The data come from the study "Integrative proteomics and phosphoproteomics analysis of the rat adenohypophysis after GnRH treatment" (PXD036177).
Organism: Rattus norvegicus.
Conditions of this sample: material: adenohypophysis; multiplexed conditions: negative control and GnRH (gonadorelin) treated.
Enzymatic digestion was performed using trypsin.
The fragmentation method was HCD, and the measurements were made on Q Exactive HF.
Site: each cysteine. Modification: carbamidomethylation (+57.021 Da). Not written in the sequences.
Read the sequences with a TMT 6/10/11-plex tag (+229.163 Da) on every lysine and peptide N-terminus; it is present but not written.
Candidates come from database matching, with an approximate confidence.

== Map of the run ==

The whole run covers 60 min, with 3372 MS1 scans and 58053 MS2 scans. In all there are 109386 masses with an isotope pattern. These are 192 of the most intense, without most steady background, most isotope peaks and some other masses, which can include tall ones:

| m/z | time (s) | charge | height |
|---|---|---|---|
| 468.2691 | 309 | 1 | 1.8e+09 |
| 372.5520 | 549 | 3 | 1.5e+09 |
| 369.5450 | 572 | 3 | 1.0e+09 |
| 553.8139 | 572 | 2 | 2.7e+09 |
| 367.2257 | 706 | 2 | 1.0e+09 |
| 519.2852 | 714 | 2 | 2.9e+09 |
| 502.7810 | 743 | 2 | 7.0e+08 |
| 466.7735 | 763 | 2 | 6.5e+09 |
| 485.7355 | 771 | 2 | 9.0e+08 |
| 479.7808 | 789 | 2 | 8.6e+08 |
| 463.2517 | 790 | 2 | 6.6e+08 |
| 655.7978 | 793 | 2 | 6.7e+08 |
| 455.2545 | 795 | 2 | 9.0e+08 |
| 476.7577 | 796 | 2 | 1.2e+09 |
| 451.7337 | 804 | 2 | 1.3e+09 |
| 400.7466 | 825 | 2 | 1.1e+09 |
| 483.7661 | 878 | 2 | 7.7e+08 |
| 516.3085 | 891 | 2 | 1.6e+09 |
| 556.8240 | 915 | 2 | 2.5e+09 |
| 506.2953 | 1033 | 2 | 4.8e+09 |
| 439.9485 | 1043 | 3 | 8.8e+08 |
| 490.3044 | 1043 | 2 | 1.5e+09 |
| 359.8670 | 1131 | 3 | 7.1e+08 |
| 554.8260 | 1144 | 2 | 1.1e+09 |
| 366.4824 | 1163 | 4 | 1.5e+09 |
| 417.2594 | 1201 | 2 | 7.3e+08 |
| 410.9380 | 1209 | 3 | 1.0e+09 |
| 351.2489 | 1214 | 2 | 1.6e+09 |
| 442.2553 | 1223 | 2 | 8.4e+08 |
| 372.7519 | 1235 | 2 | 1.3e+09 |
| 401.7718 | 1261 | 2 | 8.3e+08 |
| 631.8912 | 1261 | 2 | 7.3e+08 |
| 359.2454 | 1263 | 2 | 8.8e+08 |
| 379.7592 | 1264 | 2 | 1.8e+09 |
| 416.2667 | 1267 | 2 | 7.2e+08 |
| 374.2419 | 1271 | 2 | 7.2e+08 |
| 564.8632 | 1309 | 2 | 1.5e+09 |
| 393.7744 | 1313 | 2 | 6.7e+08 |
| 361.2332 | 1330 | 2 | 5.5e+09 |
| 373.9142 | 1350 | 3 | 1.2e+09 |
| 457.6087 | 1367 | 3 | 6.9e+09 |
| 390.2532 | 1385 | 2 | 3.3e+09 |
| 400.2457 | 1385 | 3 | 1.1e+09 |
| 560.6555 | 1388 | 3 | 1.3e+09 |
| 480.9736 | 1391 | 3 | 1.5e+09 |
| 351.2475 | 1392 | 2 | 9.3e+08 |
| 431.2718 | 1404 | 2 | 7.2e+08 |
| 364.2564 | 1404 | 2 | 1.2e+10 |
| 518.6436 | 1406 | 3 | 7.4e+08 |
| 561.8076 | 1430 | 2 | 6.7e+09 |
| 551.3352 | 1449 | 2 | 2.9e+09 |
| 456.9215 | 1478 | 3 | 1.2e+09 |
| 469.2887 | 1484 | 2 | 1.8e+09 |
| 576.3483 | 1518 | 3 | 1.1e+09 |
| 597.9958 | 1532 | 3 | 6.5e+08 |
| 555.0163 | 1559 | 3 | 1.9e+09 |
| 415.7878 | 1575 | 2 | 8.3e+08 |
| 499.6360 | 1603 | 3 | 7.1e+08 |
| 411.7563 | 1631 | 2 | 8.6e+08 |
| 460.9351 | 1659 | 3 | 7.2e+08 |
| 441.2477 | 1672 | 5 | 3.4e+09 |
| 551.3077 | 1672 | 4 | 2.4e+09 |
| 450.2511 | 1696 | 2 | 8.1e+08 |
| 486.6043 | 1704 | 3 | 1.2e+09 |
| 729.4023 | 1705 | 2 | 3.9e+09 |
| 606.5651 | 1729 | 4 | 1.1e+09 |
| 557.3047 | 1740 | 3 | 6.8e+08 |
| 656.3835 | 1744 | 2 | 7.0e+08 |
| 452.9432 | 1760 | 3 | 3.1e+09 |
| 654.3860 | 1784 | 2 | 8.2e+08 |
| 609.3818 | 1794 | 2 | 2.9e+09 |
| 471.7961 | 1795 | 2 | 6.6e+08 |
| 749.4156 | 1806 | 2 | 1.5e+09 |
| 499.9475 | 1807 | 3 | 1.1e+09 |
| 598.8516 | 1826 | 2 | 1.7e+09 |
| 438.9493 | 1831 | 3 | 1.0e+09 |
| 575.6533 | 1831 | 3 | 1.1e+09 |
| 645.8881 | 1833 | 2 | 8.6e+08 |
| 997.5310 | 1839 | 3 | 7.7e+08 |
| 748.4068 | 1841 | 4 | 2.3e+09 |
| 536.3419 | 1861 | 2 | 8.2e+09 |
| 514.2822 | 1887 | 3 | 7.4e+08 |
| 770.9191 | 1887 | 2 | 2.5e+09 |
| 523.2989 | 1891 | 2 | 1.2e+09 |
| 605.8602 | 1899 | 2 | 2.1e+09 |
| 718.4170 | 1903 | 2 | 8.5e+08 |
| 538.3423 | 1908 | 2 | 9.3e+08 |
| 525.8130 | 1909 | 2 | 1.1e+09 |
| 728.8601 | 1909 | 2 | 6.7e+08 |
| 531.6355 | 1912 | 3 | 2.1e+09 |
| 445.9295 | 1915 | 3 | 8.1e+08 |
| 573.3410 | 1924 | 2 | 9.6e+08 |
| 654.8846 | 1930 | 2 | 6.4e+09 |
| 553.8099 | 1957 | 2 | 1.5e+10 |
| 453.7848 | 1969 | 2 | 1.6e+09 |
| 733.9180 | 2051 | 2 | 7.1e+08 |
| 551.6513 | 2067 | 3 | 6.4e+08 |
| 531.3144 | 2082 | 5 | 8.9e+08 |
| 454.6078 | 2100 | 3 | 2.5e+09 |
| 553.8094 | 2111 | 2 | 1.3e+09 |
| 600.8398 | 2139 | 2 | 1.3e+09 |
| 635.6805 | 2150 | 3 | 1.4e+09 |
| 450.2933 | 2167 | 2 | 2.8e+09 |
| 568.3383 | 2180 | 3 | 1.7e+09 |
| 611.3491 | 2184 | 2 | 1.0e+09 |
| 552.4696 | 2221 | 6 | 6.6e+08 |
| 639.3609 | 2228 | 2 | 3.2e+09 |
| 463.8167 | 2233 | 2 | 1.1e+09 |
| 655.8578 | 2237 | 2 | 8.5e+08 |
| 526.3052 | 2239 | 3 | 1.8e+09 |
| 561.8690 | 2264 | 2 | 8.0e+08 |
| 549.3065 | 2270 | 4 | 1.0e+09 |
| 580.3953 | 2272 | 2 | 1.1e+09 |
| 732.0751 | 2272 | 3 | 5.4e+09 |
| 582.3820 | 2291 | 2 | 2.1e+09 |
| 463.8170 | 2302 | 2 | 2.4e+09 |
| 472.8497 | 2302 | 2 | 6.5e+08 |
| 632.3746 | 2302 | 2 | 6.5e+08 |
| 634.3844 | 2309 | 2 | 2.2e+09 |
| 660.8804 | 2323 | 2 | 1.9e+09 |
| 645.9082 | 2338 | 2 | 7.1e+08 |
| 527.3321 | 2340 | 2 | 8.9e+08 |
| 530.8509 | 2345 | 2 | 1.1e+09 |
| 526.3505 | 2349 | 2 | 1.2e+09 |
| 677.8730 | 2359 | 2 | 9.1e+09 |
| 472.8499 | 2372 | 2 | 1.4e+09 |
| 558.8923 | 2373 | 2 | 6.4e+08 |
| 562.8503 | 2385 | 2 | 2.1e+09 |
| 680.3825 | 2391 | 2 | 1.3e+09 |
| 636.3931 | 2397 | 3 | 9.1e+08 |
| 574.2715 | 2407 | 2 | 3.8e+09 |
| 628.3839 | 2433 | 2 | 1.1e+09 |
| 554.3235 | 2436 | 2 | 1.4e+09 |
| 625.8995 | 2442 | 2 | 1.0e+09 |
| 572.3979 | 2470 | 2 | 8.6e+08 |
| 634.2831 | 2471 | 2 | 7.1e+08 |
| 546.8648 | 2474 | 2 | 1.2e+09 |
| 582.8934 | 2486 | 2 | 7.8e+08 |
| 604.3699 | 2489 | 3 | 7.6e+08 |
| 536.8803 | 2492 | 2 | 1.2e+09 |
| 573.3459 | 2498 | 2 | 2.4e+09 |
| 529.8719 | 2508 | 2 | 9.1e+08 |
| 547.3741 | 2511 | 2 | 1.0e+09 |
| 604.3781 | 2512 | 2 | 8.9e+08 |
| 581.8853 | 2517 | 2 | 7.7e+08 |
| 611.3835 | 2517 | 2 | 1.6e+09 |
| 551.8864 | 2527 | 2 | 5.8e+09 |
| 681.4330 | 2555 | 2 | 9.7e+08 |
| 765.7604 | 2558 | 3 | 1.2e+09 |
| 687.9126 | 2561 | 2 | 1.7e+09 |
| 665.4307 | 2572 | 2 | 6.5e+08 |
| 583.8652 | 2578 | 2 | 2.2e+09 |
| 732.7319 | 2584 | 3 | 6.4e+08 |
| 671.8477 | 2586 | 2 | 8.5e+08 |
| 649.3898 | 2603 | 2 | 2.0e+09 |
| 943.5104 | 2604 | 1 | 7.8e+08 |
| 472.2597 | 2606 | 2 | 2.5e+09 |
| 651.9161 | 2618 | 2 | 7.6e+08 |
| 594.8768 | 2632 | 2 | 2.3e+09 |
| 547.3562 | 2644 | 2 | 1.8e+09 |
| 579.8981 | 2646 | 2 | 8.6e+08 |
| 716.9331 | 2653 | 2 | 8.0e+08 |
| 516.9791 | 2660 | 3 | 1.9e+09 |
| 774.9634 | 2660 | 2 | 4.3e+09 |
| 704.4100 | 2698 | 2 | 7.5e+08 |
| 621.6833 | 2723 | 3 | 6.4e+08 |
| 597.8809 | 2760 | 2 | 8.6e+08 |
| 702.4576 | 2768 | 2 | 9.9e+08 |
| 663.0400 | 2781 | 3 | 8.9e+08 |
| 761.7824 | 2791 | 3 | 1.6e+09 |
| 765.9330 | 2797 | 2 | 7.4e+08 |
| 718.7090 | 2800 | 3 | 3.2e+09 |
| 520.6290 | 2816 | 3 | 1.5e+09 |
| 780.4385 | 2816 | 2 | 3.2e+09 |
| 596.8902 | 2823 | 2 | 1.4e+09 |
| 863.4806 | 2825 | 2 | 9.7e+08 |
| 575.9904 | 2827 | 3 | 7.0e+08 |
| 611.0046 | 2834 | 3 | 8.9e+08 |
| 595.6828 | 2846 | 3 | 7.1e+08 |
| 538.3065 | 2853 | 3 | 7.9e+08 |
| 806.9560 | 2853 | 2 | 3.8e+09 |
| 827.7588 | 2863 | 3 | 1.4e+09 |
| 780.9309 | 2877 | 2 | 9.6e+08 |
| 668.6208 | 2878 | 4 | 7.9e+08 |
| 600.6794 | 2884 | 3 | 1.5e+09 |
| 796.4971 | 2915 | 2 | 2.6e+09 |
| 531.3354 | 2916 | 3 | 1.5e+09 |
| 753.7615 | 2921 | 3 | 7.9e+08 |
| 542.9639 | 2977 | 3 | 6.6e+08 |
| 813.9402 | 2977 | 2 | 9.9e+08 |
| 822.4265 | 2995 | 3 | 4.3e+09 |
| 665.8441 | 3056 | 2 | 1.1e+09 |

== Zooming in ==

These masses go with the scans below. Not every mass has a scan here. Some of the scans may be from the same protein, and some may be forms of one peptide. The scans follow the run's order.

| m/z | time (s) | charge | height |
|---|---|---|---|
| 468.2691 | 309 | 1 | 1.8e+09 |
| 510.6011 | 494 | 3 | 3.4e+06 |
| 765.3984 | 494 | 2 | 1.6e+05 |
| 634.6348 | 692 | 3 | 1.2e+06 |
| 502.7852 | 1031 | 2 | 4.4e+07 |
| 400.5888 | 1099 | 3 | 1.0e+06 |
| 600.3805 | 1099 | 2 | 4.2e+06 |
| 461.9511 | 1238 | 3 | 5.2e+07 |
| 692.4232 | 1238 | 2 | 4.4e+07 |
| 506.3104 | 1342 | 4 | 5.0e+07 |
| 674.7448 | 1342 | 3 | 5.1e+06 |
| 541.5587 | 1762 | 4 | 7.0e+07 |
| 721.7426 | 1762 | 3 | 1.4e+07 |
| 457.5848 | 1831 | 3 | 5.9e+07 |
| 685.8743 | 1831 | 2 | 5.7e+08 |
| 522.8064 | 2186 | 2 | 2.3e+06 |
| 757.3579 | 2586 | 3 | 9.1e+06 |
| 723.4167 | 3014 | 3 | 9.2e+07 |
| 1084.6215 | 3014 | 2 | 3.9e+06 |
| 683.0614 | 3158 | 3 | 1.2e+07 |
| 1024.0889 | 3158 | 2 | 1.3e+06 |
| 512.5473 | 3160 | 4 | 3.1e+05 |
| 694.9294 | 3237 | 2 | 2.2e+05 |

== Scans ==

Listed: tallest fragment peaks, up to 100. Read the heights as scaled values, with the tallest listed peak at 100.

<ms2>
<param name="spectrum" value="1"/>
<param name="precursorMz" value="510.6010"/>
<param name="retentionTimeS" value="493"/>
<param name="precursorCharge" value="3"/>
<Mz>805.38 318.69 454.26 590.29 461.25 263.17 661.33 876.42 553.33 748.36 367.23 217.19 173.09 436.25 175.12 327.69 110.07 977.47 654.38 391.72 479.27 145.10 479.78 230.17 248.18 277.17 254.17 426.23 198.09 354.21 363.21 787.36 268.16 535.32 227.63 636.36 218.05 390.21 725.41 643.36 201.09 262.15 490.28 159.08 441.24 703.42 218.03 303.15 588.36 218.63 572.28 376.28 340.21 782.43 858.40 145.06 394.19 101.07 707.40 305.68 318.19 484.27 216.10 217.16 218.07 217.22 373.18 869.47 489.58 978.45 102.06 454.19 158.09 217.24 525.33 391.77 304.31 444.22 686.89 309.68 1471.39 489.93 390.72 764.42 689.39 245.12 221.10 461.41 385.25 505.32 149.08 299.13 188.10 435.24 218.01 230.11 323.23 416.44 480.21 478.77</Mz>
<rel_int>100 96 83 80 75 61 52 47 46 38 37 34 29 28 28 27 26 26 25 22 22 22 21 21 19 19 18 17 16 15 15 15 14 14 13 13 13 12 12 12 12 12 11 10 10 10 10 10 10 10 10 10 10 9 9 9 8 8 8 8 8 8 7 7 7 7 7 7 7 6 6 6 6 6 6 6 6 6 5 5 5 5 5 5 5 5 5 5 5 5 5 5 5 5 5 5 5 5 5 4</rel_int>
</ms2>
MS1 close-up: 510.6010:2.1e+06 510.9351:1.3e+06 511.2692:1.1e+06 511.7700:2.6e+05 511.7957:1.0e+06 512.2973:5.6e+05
Proposed peptide: HSVTAGSAEAQSR (secure, 99%)
From: ATP-dependent RNA helicase (Ddx18, Q5XHY0)
Assignments: 175.12 = y(1), 262.15 = y(2), 390.21 = y(3), 461.25 = y(4), 590.29 = y(5), 661.33 = y(6), 748.36 = y(7), 805.38 = y(8), 876.42 = y(9), 977.47 = y(10), 367.23 = b(1), 454.26 = b(2), 227.63 = b(2)++, 553.33 = b(3), 277.17 = b(3)++, 654.38 = b(4), 327.69 = b(4)++, 725.41 = b(5), 363.21 = b(5)++, 782.43 = b(6), 391.72 = b(6)++, 869.47 = b(7), 435.24 = b(7)++, 158.09 = y(1)-NH3, 245.12 = y(2)-NH3, 373.18 = y(3)-NH3, 444.22 = y(4)-NH3, 572.28 = y(5)-H2O, 787.36 = y(8)-H2O, 394.19 = y(8)-H2O++, 858.40 = y(9)-H2O, 436.25 = b(2)-H2O, 218.63 = b(2)-H2O++, 535.32 = b(3)-H2O, 268.16 = b(3)-H2O++, 636.36 = b(4)-H2O, 318.69 = b(4)-H2O++, 707.40 = b(5)-H2O, 354.21 = b(5)-H2O++, 764.42 = b(6)-H2O, 426.23 = b(7)-H2O++, 525.33 = a(3), 145.06 = internal GS, 145.10 = internal TA-CO, 159.08 = internal SA, 173.09 = internal TA, 188.10 = internal QS-CO, 198.09 = internal QS-H2O, 201.09 = internal AE, 216.10 = internal QS, 230.11 = internal TAG, 101.07 = Q immonium, 102.06 = E immonium, 110.07 = H immonium, 230.17 = tag ion

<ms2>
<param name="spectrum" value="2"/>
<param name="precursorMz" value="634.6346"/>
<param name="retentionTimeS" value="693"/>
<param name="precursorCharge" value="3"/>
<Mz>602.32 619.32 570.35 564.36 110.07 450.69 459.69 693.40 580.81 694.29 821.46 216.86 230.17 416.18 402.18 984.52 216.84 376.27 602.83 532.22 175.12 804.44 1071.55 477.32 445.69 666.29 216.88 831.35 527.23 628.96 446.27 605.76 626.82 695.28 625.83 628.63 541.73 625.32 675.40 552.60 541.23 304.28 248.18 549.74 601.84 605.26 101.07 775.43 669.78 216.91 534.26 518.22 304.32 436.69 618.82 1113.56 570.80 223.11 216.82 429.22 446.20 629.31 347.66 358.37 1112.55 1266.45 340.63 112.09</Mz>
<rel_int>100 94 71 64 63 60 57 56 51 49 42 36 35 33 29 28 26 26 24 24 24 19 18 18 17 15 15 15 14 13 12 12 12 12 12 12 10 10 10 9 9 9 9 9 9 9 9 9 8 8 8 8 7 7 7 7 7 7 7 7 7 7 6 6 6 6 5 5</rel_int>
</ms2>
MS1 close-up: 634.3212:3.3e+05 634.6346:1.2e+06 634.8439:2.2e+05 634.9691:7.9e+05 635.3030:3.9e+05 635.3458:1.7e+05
Proposed peptide: CSGCHSYQESTK (secure, 99%)
From: Ubiquitin carboxyl-terminal hydrolase (Usp22, D3ZTX7)
Assignments: 376.27 = y(1), 477.32 = y(2), 564.36 = y(3), 693.40 = y(4), 821.46 = y(5), 984.52 = y(6), 1071.55 = y(7), 534.26 = b(3), 694.29 = b(4), 831.35 = b(5), 416.18 = b(5)++, 459.69 = b(6)++, 541.23 = b(7)++, 669.78 = b(9)++, 804.44 = y(5)-NH3, 450.69 = b(6)-H2O++, 532.22 = b(7)-H2O++, 666.29 = a(4), 628.63 = p-H2O+++, 628.96 = p-NH3+++, 101.07 = Q immonium, 110.07 = H immonium, 230.17 = tag ion, 541.73 = b(7)++ 13C

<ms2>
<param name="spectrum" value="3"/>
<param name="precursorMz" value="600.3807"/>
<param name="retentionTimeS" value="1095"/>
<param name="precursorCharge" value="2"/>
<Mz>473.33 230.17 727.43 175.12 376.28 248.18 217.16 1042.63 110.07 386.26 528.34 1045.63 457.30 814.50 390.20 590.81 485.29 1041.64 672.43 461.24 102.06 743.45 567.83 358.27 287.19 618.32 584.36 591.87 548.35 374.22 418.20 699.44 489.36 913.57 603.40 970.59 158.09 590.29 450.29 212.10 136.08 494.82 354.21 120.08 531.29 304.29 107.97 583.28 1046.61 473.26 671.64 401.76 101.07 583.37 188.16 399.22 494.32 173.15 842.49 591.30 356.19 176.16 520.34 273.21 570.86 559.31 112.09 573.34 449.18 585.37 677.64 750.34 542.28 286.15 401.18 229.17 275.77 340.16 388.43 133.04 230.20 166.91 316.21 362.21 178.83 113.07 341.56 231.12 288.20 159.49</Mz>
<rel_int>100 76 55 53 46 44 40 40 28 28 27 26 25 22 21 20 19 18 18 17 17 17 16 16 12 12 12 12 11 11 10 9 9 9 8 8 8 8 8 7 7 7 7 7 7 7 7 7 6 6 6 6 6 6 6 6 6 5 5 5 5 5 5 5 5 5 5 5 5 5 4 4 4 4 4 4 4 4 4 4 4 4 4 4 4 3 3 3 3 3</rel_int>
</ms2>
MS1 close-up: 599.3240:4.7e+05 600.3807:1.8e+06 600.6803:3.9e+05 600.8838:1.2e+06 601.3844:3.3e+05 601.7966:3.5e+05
Proposed peptide: GVAAAQPK (secure, 98%)
From: Electrogenic aspartate/glutamate antiporter SLC25A12, mitochondrial (Slc25a12, F1LX07)
Assignments: 376.28 = y(1), 473.33 = y(2), 672.43 = y(4), 814.50 = y(6), 913.57 = y(7), 287.19 = b(1), 386.26 = b(2), 457.30 = b(3), 528.34 = b(4), 727.43 = b(6), 583.37 = y(3)-H2O, 584.36 = y(3)-NH3, 358.27 = a(2), 699.44 = a(6), 591.87 = p-NH3++, 101.07 = Q immonium, 230.17 = tag ion

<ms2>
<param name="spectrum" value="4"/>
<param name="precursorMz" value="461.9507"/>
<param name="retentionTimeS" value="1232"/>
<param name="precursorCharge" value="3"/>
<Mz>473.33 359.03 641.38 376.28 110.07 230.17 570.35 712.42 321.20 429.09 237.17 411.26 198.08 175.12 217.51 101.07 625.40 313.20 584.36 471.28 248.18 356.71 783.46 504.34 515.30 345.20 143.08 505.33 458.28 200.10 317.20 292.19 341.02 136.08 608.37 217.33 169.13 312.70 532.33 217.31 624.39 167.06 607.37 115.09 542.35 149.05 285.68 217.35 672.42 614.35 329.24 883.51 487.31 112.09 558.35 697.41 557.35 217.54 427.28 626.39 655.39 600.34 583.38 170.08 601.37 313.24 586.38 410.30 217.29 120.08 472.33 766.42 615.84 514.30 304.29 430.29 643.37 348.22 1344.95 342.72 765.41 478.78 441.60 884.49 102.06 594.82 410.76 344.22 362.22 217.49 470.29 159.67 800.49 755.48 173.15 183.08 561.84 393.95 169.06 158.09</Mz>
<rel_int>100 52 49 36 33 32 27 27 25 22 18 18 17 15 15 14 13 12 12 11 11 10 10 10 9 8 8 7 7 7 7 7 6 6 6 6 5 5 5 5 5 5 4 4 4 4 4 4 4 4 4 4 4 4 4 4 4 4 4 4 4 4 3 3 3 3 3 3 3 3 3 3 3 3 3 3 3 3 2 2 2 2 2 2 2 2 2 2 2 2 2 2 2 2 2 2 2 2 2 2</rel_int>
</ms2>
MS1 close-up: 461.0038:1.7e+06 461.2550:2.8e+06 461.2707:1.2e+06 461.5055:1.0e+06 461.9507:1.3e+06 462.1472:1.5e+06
Compared with scan 3, this peptide measures about 184.08 Da heavier. The peaks in common include scan 3's y(1), y(2) and y(4). Shifted by that mass: scan 3's b(1) to 471.28 (b(3) here), b(2) to 570.35 (b(4) here), b(3) to 641.38 (b(5) here), b(4) to 712.42 (b(6) here).
Proposed peptide: SPGVAAAQPK (secure, 99%)
From: Electrogenic aspartate/glutamate antiporter SLC25A12, mitochondrial (Slc25a12, F1LX07)
Assignments: 376.28 = y(1), 473.33 = y(2), 237.17 = y(2)++, 672.42 = y(4), 317.20 = b(1), 471.28 = b(3), 570.35 = b(4), 641.38 = b(5), 712.42 = b(6), 783.46 = b(7), 583.38 = y(3)-H2O, 584.36 = y(3)-NH3, 655.39 = y(4)-NH3, 542.35 = a(4), 101.07 = Q immonium, 230.17 = tag ion

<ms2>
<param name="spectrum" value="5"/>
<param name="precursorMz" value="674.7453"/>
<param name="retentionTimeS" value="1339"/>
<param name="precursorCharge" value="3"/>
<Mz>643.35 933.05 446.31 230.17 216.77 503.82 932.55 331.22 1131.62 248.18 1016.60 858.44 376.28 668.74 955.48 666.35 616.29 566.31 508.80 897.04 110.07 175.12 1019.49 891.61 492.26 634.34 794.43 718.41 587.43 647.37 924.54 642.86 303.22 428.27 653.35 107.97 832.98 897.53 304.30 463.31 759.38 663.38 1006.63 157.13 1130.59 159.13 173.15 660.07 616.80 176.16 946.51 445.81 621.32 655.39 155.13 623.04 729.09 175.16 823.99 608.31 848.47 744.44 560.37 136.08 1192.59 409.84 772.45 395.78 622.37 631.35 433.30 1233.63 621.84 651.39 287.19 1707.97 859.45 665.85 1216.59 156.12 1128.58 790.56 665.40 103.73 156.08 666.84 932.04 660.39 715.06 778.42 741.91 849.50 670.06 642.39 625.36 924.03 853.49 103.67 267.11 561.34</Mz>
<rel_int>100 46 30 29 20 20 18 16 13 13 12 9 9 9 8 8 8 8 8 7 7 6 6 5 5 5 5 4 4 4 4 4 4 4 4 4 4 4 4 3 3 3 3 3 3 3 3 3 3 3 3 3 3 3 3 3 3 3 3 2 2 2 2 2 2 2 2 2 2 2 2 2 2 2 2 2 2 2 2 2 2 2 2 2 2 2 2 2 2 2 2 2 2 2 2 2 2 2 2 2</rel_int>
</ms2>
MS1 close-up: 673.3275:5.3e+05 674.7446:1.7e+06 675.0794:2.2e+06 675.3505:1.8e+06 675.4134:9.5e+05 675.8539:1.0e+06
Proposed peptide: KWQDDTGKK (secure, 99%)
From: Large ribosomal subunit protein uL3 (Rpl3, P21531)
Assignments: 376.28 = y(1), 790.56 = y(3), 395.78 = y(3)++, 891.61 = y(4), 446.31 = y(4)++, 1006.63 = y(5), 503.82 = y(5)++, 561.34 = y(6)++, 625.36 = y(7)++, 718.41 = y(8)++, 587.43 = b(1), 1016.60 = b(4), 508.80 = b(4)++, 1131.62 = b(5), 566.31 = b(5)++, 823.99 = b(8)++, 608.31 = b(6)-NH3++, 668.74 = p-H2O+++, 230.17 = tag ion

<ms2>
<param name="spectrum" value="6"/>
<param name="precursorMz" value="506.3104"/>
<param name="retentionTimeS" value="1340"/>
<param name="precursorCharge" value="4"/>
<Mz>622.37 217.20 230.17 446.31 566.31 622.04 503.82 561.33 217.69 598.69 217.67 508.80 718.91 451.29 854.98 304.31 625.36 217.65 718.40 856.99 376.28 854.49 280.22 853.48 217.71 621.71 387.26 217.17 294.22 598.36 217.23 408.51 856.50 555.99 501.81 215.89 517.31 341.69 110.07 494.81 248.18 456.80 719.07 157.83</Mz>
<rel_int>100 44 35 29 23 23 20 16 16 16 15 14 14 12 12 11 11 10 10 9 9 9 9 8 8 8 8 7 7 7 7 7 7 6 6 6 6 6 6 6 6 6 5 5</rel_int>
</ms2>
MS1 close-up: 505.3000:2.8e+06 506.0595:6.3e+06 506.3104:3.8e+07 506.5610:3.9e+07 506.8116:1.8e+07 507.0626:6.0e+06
Same neutral mass as scan 5, in a different charge state and at about the same time. Recurring here: that scan's b(4)++, b(5)++, y(1), y(4)++, y(5)++, y(6)++, y(7)++ and y(8)++.
Proposed peptide: KWQDDTGKK (secure, 99%)
From: Large ribosomal subunit protein uL3 (Rpl3, P21531)
Assignments: 376.28 = y(1), 446.31 = y(4)++, 503.82 = y(5)++, 561.33 = y(6)++, 625.36 = y(7)++, 718.40 = y(8)++, 294.22 = b(1)++, 387.26 = b(2)++, 451.29 = b(3)++, 508.80 = b(4)++, 566.31 = b(5)++, 494.81 = y(5)-H2O++, 501.81 = p-H2O++++, 230.17 = tag ion

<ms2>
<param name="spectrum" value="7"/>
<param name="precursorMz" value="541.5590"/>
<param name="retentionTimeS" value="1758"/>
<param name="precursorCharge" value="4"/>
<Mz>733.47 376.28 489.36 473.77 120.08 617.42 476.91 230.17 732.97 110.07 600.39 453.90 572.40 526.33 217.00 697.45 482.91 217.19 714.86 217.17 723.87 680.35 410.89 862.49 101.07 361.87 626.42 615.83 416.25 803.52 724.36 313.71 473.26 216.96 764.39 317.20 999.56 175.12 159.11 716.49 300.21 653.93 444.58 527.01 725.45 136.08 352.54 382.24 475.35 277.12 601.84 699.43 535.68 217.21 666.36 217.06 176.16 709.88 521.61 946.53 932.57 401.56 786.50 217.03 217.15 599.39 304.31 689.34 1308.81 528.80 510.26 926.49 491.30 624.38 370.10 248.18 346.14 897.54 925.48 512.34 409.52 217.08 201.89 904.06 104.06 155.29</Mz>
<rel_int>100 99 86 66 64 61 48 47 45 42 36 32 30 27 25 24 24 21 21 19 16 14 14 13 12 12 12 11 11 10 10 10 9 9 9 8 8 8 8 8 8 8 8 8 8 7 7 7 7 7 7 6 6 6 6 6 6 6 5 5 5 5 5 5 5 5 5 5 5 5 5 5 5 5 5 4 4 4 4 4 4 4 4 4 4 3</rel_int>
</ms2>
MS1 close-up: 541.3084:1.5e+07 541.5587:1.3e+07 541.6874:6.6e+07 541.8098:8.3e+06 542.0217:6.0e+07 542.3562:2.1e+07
Proposed peptide: EKDDHFESVQLK via the M+1 peak (secure, 99%)
From: Similar to RIKEN cDNA 9330182L06 (Predicted), isoform CRA_a (Elapor2, A6K224)
Assignments: 376.28 = y(1), 489.36 = y(2), 617.42 = y(3), 716.49 = y(4), 803.52 = y(5), 932.57 = y(6), 666.36 = y(9)++, 444.58 = y(9)+++, 416.25 = b(3)++, 946.53 = b(4), 473.77 = b(4)++, 361.87 = b(5)+++, 615.83 = b(6)++, 410.89 = b(6)+++, 680.35 = b(7)++, 453.90 = b(7)+++, 723.87 = b(8)++, 482.91 = b(8)+++, 600.39 = y(3)-NH3, 786.50 = y(5)-NH3, 714.86 = b(8)-H2O++, 764.39 = b(9)-H2O++, 277.12 = internal FE, 101.07 = Q immonium, 110.07 = H immonium, 120.08 = F immonium, 230.17 = tag ion

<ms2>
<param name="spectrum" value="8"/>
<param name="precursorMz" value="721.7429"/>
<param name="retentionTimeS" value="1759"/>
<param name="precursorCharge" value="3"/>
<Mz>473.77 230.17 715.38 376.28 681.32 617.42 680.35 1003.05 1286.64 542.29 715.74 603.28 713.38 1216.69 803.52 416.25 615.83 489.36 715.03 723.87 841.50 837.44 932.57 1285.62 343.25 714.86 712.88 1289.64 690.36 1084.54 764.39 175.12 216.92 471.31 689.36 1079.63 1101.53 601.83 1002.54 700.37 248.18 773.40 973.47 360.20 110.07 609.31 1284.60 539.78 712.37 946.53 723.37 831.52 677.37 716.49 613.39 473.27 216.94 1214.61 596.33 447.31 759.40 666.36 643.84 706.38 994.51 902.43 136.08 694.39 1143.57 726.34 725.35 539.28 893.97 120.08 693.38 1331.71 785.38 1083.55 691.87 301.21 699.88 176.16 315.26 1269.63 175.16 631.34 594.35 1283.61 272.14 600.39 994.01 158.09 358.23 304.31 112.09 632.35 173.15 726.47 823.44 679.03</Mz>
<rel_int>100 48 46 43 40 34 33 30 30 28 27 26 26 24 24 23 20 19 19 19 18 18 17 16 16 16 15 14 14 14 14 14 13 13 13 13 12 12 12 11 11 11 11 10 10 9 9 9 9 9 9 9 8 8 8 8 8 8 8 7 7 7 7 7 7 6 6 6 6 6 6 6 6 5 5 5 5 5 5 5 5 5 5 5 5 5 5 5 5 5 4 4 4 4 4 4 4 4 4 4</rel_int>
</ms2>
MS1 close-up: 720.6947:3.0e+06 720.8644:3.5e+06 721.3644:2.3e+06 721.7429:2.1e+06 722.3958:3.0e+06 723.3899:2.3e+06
Proposed peptide: EKDDHFESVQLK via the M+1 peak (secure, 98%)
From: Similar to RIKEN cDNA 9330182L06 (Predicted), isoform CRA_a (Elapor2, A6K224)
Assignments: 376.28 = y(1), 489.36 = y(2), 617.42 = y(3), 716.49 = y(4), 803.52 = y(5), 932.57 = y(6), 1079.63 = y(7), 1216.69 = y(8), 1331.71 = y(9), 666.36 = y(9)++, 416.25 = b(3)++, 946.53 = b(4), 473.77 = b(4)++, 542.29 = b(5)++, 615.83 = b(6)++, 680.35 = b(7)++, 723.87 = b(8)++, 773.40 = b(9)++, 837.44 = b(10)++, 893.97 = b(11)++, 600.39 = y(3)-NH3, 714.86 = b(8)-H2O++, 764.39 = b(9)-H2O++, 715.74 = p-NH3+++, 110.07 = H immonium, 120.08 = F immonium, 230.17 = tag ion

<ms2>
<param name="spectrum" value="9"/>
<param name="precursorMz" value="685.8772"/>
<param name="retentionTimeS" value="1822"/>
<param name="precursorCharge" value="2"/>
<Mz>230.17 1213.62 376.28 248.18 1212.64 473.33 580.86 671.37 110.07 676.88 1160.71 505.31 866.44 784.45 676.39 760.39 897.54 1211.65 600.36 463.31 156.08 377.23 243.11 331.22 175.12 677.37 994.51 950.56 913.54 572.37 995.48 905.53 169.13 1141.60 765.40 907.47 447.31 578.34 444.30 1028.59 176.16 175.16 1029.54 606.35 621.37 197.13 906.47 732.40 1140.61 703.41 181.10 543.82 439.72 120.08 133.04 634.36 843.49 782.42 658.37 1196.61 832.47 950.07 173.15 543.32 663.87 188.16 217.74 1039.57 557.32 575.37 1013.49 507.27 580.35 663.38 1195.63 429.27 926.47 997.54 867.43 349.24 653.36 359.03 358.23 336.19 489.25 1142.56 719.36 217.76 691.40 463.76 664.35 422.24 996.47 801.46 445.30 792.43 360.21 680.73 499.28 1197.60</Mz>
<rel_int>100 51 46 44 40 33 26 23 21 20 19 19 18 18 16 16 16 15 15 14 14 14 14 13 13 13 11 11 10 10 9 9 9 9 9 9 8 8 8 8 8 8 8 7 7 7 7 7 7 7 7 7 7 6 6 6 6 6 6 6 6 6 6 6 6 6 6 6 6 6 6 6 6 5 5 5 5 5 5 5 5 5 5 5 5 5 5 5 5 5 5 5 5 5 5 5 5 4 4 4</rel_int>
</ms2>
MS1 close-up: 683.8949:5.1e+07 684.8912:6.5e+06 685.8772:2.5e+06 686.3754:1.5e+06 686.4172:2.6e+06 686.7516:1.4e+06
Proposed peptide: FQTMEEK (secure, 99%)
From: Large ribosomal subunit protein uL3 (Rpl3, P21531)
Assignments: 376.28 = y(1), 505.31 = y(2), 634.36 = y(3), 765.40 = y(4), 994.51 = y(6), 377.23 = b(1), 606.35 = b(3), 866.44 = b(5), 995.48 = b(6), 489.25 = y(6)-NH3++, 349.24 = a(1), 578.34 = a(3), 676.88 = p-H2O++, 677.37 = p-NH3++, 120.08 = F immonium, 230.17 = tag ion

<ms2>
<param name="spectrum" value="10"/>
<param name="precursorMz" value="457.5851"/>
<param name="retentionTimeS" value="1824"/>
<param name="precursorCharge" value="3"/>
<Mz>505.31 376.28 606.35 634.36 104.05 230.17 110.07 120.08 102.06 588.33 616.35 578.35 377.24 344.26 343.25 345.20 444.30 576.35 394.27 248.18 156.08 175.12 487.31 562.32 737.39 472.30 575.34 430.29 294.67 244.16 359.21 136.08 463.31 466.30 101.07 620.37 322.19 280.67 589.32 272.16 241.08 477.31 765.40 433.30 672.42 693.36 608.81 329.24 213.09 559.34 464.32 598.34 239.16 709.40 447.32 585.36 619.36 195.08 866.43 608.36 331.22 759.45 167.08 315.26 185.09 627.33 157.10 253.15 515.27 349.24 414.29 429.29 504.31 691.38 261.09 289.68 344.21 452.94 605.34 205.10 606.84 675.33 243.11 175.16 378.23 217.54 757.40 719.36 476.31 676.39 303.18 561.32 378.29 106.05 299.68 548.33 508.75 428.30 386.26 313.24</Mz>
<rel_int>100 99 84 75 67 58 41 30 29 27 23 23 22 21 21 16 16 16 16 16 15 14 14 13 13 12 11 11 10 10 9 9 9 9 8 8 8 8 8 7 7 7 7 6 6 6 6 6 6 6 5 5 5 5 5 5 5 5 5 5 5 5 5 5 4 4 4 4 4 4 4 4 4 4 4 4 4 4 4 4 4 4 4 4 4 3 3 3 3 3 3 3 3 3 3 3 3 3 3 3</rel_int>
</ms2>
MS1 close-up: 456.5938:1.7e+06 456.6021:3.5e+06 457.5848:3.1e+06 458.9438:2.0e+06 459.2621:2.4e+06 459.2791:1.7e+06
Same neutral mass as scan 9, in a different charge state and at about the same time. The peaks in common include that scan's b(1), b(3), b(5), y(1), y(3) and y(4).
Proposed peptide: FQTMEEK (secure, 98%)
From: Large ribosomal subunit protein uL3 (Rpl3, P21531)
Assignments: 376.28 = y(1), 634.36 = y(3), 765.40 = y(4), 377.24 = b(1), 606.35 = b(3), 737.39 = b(4), 866.43 = b(5), 487.31 = y(2)-H2O, 244.16 = y(2)-H2O++, 616.35 = y(3)-H2O, 588.33 = b(3)-H2O, 589.32 = b(3)-NH3, 349.24 = a(1), 578.35 = a(3), 709.40 = a(4), 261.09 = internal ME, 101.07 = Q immonium, 102.06 = E immonium, 104.05 = M immonium, 120.08 = F immonium, 230.17 = tag ion

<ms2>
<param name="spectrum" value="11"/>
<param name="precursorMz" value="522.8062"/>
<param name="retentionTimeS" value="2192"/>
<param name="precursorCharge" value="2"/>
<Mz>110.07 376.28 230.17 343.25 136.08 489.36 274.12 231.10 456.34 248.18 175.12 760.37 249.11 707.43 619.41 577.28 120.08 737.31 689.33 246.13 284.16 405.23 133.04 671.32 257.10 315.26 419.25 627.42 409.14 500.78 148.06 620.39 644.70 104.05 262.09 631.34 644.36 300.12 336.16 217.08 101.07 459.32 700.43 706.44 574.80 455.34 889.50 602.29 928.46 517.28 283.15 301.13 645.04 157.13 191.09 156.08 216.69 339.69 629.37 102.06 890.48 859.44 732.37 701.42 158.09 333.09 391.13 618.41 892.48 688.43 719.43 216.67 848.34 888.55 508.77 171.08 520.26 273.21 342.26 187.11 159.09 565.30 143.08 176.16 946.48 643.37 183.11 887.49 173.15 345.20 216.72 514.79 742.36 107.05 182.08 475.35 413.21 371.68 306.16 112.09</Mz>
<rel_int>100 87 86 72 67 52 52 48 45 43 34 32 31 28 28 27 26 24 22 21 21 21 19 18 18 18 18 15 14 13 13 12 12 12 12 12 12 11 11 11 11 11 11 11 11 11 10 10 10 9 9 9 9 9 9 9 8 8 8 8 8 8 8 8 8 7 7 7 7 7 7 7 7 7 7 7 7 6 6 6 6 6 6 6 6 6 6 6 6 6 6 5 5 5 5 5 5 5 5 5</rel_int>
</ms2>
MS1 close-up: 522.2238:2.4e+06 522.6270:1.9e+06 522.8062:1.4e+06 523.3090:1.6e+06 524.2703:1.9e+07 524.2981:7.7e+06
Proposed peptide: no reliable match

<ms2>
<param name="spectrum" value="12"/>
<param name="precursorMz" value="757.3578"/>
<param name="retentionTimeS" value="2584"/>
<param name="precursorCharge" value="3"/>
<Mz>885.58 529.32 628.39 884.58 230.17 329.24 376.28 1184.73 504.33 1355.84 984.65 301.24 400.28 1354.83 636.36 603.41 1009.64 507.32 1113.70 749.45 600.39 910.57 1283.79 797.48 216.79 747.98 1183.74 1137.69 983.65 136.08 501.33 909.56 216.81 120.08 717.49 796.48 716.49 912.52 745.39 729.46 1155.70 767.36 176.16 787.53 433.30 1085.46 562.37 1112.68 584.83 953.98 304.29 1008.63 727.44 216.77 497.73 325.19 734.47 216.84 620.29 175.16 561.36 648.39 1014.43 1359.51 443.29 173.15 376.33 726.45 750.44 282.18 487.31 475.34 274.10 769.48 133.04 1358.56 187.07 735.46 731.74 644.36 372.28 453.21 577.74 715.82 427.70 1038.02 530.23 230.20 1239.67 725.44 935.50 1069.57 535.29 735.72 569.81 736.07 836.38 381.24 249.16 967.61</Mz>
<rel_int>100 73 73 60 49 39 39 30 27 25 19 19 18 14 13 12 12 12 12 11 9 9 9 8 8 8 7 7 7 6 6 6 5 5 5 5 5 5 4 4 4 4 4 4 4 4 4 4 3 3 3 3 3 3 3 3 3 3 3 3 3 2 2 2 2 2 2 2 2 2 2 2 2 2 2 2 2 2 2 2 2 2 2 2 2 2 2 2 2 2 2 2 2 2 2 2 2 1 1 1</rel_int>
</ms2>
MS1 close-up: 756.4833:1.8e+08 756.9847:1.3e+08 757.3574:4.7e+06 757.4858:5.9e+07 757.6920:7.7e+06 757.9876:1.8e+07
Proposed peptide: ECTFSCASGEYLEMK (probable, 90%)
From: Similar to RIKEN cDNA 9330182L06 (Predicted), isoform CRA_a (Elapor2, A6K224)
Assignments: 376.28 = y(1), 507.32 = y(2), 636.36 = y(3), 749.45 = y(4), 912.52 = y(5), 620.29 = b(3), 767.36 = b(4), 1014.43 = b(6), 1085.46 = b(7), 1358.56 = b(10), 836.38 = b(5)-H2O, 120.08 = F immonium, 133.04 = C(cam) immonium, 136.08 = Y immonium, 230.17 = tag ion
Another precursor seems to contribute: VAEVPALVQK (2+), giving 400.28 = b(2), 504.33 = y(2), 529.32 = b(3), 603.41 = y(3), 628.39 = b(4), 716.49 = y(4), 725.44 = b(5), 787.53 = y(5), 796.48 = b(6), 884.58 = y(6), 909.56 = b(7), 983.65 = y(7), 1008.63 = b(8)

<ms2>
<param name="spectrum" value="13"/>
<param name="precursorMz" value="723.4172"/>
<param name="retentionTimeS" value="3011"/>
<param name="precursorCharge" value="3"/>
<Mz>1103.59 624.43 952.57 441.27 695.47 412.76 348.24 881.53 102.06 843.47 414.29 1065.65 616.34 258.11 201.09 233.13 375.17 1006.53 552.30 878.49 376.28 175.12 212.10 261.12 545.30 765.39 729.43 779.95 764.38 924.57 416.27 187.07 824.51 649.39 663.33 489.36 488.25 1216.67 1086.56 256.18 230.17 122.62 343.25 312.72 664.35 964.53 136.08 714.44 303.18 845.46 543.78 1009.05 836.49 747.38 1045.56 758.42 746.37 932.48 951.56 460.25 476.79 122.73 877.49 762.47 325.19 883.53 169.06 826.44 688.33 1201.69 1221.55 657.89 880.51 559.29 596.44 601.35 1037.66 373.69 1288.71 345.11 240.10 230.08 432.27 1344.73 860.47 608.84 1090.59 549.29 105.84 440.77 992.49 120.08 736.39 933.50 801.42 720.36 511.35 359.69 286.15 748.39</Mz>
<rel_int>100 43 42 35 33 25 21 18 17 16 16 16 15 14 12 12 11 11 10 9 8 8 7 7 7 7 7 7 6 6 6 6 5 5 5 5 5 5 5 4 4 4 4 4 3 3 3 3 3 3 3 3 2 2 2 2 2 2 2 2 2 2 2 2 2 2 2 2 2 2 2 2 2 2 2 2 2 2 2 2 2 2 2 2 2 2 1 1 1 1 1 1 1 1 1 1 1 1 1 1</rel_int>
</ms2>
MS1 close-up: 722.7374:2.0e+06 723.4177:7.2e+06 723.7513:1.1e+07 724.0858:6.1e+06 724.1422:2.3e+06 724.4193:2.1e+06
Proposed peptide: IAPLAEGALPYNLAELQR (secure, 99%)
From: Electrogenic aspartate/glutamate antiporter SLC25A12, mitochondrial (Slc25a12, F1LX07)
Assignments: 175.12 = y(1), 303.18 = y(2), 416.27 = y(3), 545.30 = y(4), 616.34 = y(5), 729.43 = y(6), 843.47 = y(7), 1006.53 = y(8), 1103.59 = y(9), 552.30 = y(9)++, 1216.67 = y(10), 608.84 = y(10)++, 1344.73 = y(12), 343.25 = b(1), 414.29 = b(2), 511.35 = b(3), 624.43 = b(4), 695.47 = b(5), 824.51 = b(6), 881.53 = b(7), 952.57 = b(8), 1065.65 = b(9), 286.15 = y(2)-NH3, 826.44 = y(7)-NH3, 1086.56 = y(9)-NH3, 543.78 = y(9)-NH3++, 596.44 = a(4), 924.57 = a(8), 1037.66 = a(9), 169.06 = internal EG-H2O, 187.07 = internal EG, 201.09 = internal AE, 233.13 = internal PY-CO, 240.10 = internal AEG-H2O, 258.11 = internal AEG, 261.12 = internal PY, 375.17 = internal PYN, 488.25 = internal LPYN, 559.29 = internal PYNLA, 688.33 = internal PYNLAE, 102.06 = E immonium, 136.08 = Y immonium, 230.17 = tag ion

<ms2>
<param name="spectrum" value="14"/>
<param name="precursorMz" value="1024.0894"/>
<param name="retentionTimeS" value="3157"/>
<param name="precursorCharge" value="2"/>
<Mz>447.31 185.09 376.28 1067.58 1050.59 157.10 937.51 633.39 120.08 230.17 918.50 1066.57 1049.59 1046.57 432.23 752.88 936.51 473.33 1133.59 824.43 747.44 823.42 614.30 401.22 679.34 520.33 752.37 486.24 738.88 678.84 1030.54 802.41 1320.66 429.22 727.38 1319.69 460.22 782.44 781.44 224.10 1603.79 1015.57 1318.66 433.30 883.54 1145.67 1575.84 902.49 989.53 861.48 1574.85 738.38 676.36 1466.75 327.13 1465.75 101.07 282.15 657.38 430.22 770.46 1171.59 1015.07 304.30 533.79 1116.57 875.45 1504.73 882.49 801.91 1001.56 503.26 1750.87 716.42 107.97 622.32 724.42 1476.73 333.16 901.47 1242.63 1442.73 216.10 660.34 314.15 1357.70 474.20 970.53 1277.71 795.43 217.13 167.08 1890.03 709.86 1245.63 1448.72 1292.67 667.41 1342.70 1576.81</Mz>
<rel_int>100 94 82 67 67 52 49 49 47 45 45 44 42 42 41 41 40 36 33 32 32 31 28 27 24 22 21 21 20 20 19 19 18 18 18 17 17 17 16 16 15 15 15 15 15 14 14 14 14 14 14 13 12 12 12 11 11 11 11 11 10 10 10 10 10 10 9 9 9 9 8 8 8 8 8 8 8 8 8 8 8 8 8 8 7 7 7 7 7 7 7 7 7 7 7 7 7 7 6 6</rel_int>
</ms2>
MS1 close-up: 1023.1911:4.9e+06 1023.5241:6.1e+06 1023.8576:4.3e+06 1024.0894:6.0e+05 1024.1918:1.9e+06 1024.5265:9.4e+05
Proposed peptide: GLQEILYVWNEPK (probable, 90%)
From: Similar to RIKEN cDNA 9330182L06 (Predicted), isoform CRA_a (Elapor2, A6K224)
Assignments: 376.28 = y(1), 473.33 = y(2), 716.42 = y(4), 902.49 = y(5), 1001.56 = y(6), 1277.71 = y(8), 657.38 = b(4), 770.46 = b(5), 883.54 = b(6), 1145.67 = b(8), 1574.85 = b(11), 1015.07 = p-H2O++, 1015.57 = p-NH3++, 101.07 = Q immonium, 230.17 = tag ion, 1575.84 = b(11) 13C
Another precursor seems to contribute: SDPFFILPSFQSESSTPSTGGFSGK (3+), giving 432.23 = b(2), 433.30 = y(2), 520.33 = y(3), 676.36 = b(4), 724.42 = y(5), 781.44 = y(6), 823.42 = b(5), 882.49 = y(7), 936.51 = b(6), 1049.59 = b(7), 1066.57 = y(9)

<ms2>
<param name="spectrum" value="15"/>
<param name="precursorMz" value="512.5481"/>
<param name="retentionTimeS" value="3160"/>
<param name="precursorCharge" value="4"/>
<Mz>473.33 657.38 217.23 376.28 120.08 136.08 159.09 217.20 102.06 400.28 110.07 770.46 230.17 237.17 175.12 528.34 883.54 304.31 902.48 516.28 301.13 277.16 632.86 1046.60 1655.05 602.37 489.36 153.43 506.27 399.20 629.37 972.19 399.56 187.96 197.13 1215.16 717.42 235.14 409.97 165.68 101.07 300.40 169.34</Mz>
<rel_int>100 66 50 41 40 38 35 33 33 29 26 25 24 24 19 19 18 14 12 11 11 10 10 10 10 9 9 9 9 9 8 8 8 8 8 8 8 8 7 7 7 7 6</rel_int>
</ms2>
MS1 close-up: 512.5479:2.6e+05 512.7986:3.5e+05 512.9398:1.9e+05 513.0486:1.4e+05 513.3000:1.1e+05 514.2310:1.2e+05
The same neutral mass as scan 14, at another charge and at about the same time. Shared peaks include scan 14's b(4), b(5), b(6), y(1), y(2) and y(5).
Proposed peptide: GLQEILYVWNEPK (secure, 99%)
From: Similar to RIKEN cDNA 9330182L06 (Predicted), isoform CRA_a (Elapor2, A6K224)
Assignments: 376.28 = y(1), 473.33 = y(2), 237.17 = y(2)++, 602.37 = y(3), 902.48 = y(5), 400.28 = b(2), 528.34 = b(3), 657.38 = b(4), 770.46 = b(5), 883.54 = b(6), 1046.60 = b(7), 277.16 = internal LY, 301.13 = internal WN, 101.07 = Q immonium, 102.06 = E immonium, 136.08 = Y immonium, 159.09 = W immonium, 230.17 = tag ion

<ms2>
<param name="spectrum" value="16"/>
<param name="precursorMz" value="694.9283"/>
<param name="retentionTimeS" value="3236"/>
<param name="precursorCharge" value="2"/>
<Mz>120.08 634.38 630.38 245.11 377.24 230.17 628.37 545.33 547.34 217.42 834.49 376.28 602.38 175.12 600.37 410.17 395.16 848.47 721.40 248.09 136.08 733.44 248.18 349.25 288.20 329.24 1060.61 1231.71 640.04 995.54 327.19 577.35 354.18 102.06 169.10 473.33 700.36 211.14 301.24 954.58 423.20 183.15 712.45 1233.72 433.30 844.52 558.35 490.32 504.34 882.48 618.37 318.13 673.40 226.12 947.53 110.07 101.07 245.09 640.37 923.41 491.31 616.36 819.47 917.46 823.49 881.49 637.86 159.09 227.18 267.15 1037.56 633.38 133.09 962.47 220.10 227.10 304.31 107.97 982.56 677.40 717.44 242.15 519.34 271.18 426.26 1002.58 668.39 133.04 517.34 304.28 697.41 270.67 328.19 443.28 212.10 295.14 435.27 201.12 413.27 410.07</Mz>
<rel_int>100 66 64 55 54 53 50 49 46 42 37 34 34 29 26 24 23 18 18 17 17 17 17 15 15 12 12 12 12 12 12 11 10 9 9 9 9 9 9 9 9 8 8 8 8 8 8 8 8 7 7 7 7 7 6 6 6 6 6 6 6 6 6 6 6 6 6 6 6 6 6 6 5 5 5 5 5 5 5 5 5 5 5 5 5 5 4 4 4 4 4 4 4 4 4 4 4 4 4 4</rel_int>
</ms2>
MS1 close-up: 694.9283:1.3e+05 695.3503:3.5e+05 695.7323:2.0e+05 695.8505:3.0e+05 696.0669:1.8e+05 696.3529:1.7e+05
Proposed peptide: VLQAALEFIR (secure, 99%)
From: Lysosomal-trafficking regulator (Lyst, A0A8I6B436)
Assignments: 175.12 = y(1), 288.20 = y(2), 435.27 = y(3), 677.40 = y(5), 819.47 = y(7), 947.53 = y(8), 1060.61 = y(9), 329.24 = b(1), 712.45 = b(5), 954.58 = b(7), 271.18 = y(2)-NH3, 301.24 = a(1), 101.07 = Q immonium, 102.06 = E immonium, 120.08 = F immonium, 230.17 = tag ion

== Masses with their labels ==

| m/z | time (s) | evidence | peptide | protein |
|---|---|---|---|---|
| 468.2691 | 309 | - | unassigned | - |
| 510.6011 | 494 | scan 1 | HSVTAGSAEAQSR | Ddx18 |
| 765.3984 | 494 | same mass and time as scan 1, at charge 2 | HSVTAGSAEAQSR | Ddx18 |
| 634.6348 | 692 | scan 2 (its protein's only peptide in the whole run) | CSGCHSYQESTK | Usp22 (rests on one peptide) |
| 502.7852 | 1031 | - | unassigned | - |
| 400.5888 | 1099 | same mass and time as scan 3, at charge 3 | GVAAAQPK | Slc25a12 |
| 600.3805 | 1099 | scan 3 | GVAAAQPK | Slc25a12 |
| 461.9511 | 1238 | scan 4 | SPGVAAAQPK | Slc25a12 |
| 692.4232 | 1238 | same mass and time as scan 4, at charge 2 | SPGVAAAQPK | Slc25a12 |
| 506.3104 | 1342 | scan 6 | KWQDDTGKK | Rpl3 |
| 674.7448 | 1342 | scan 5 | KWQDDTGKK | Rpl3 |
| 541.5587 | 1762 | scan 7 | EKDDHFESVQLK via the M+1 peak | Elapor2 |
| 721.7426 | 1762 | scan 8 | EKDDHFESVQLK via the M+1 peak | Elapor2 |
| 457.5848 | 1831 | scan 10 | FQTMEEK | Rpl3 |
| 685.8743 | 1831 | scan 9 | FQTMEEK | Rpl3 |
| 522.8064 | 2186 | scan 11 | unassigned | - |
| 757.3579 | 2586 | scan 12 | ECTFSCASGEYLEMK | Elapor2 |
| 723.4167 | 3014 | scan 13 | IAPLAEGALPYNLAELQR | Slc25a12 |
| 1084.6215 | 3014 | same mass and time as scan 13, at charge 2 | IAPLAEGALPYNLAELQR | Slc25a12 |
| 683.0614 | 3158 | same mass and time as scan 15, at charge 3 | GLQEILYVWNEPK | Elapor2 |
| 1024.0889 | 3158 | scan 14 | GLQEILYVWNEPK | Elapor2 |
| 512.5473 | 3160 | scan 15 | GLQEILYVWNEPK | Elapor2 |
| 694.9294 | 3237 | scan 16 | VLQAALEFIR | Lyst |

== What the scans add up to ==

- Scans 3, 4 and 13: 3 peptides of Electrogenic aspartate/glutamate antiporter SLC25A12, mitochondrial (Slc25a12, F1LX07). These scans cover residues 291-308 and 661-670 of its 676 residues.
- Scans 5, 6, 9 and 10: 2 peptides of Large ribosomal subunit protein uL3 (Rpl3, P21531). These scans cover residues 136-144 and 379-385 of its 403 residues.
- Scans 7, 8, 12, 14 and 15: 3 peptides of Similar to RIKEN cDNA 9330182L06 (Predicted), isoform CRA_a (Elapor2, A6K224). These scans cover residues 101-115, 891-903 and 1009-1020 of its 1027 residues.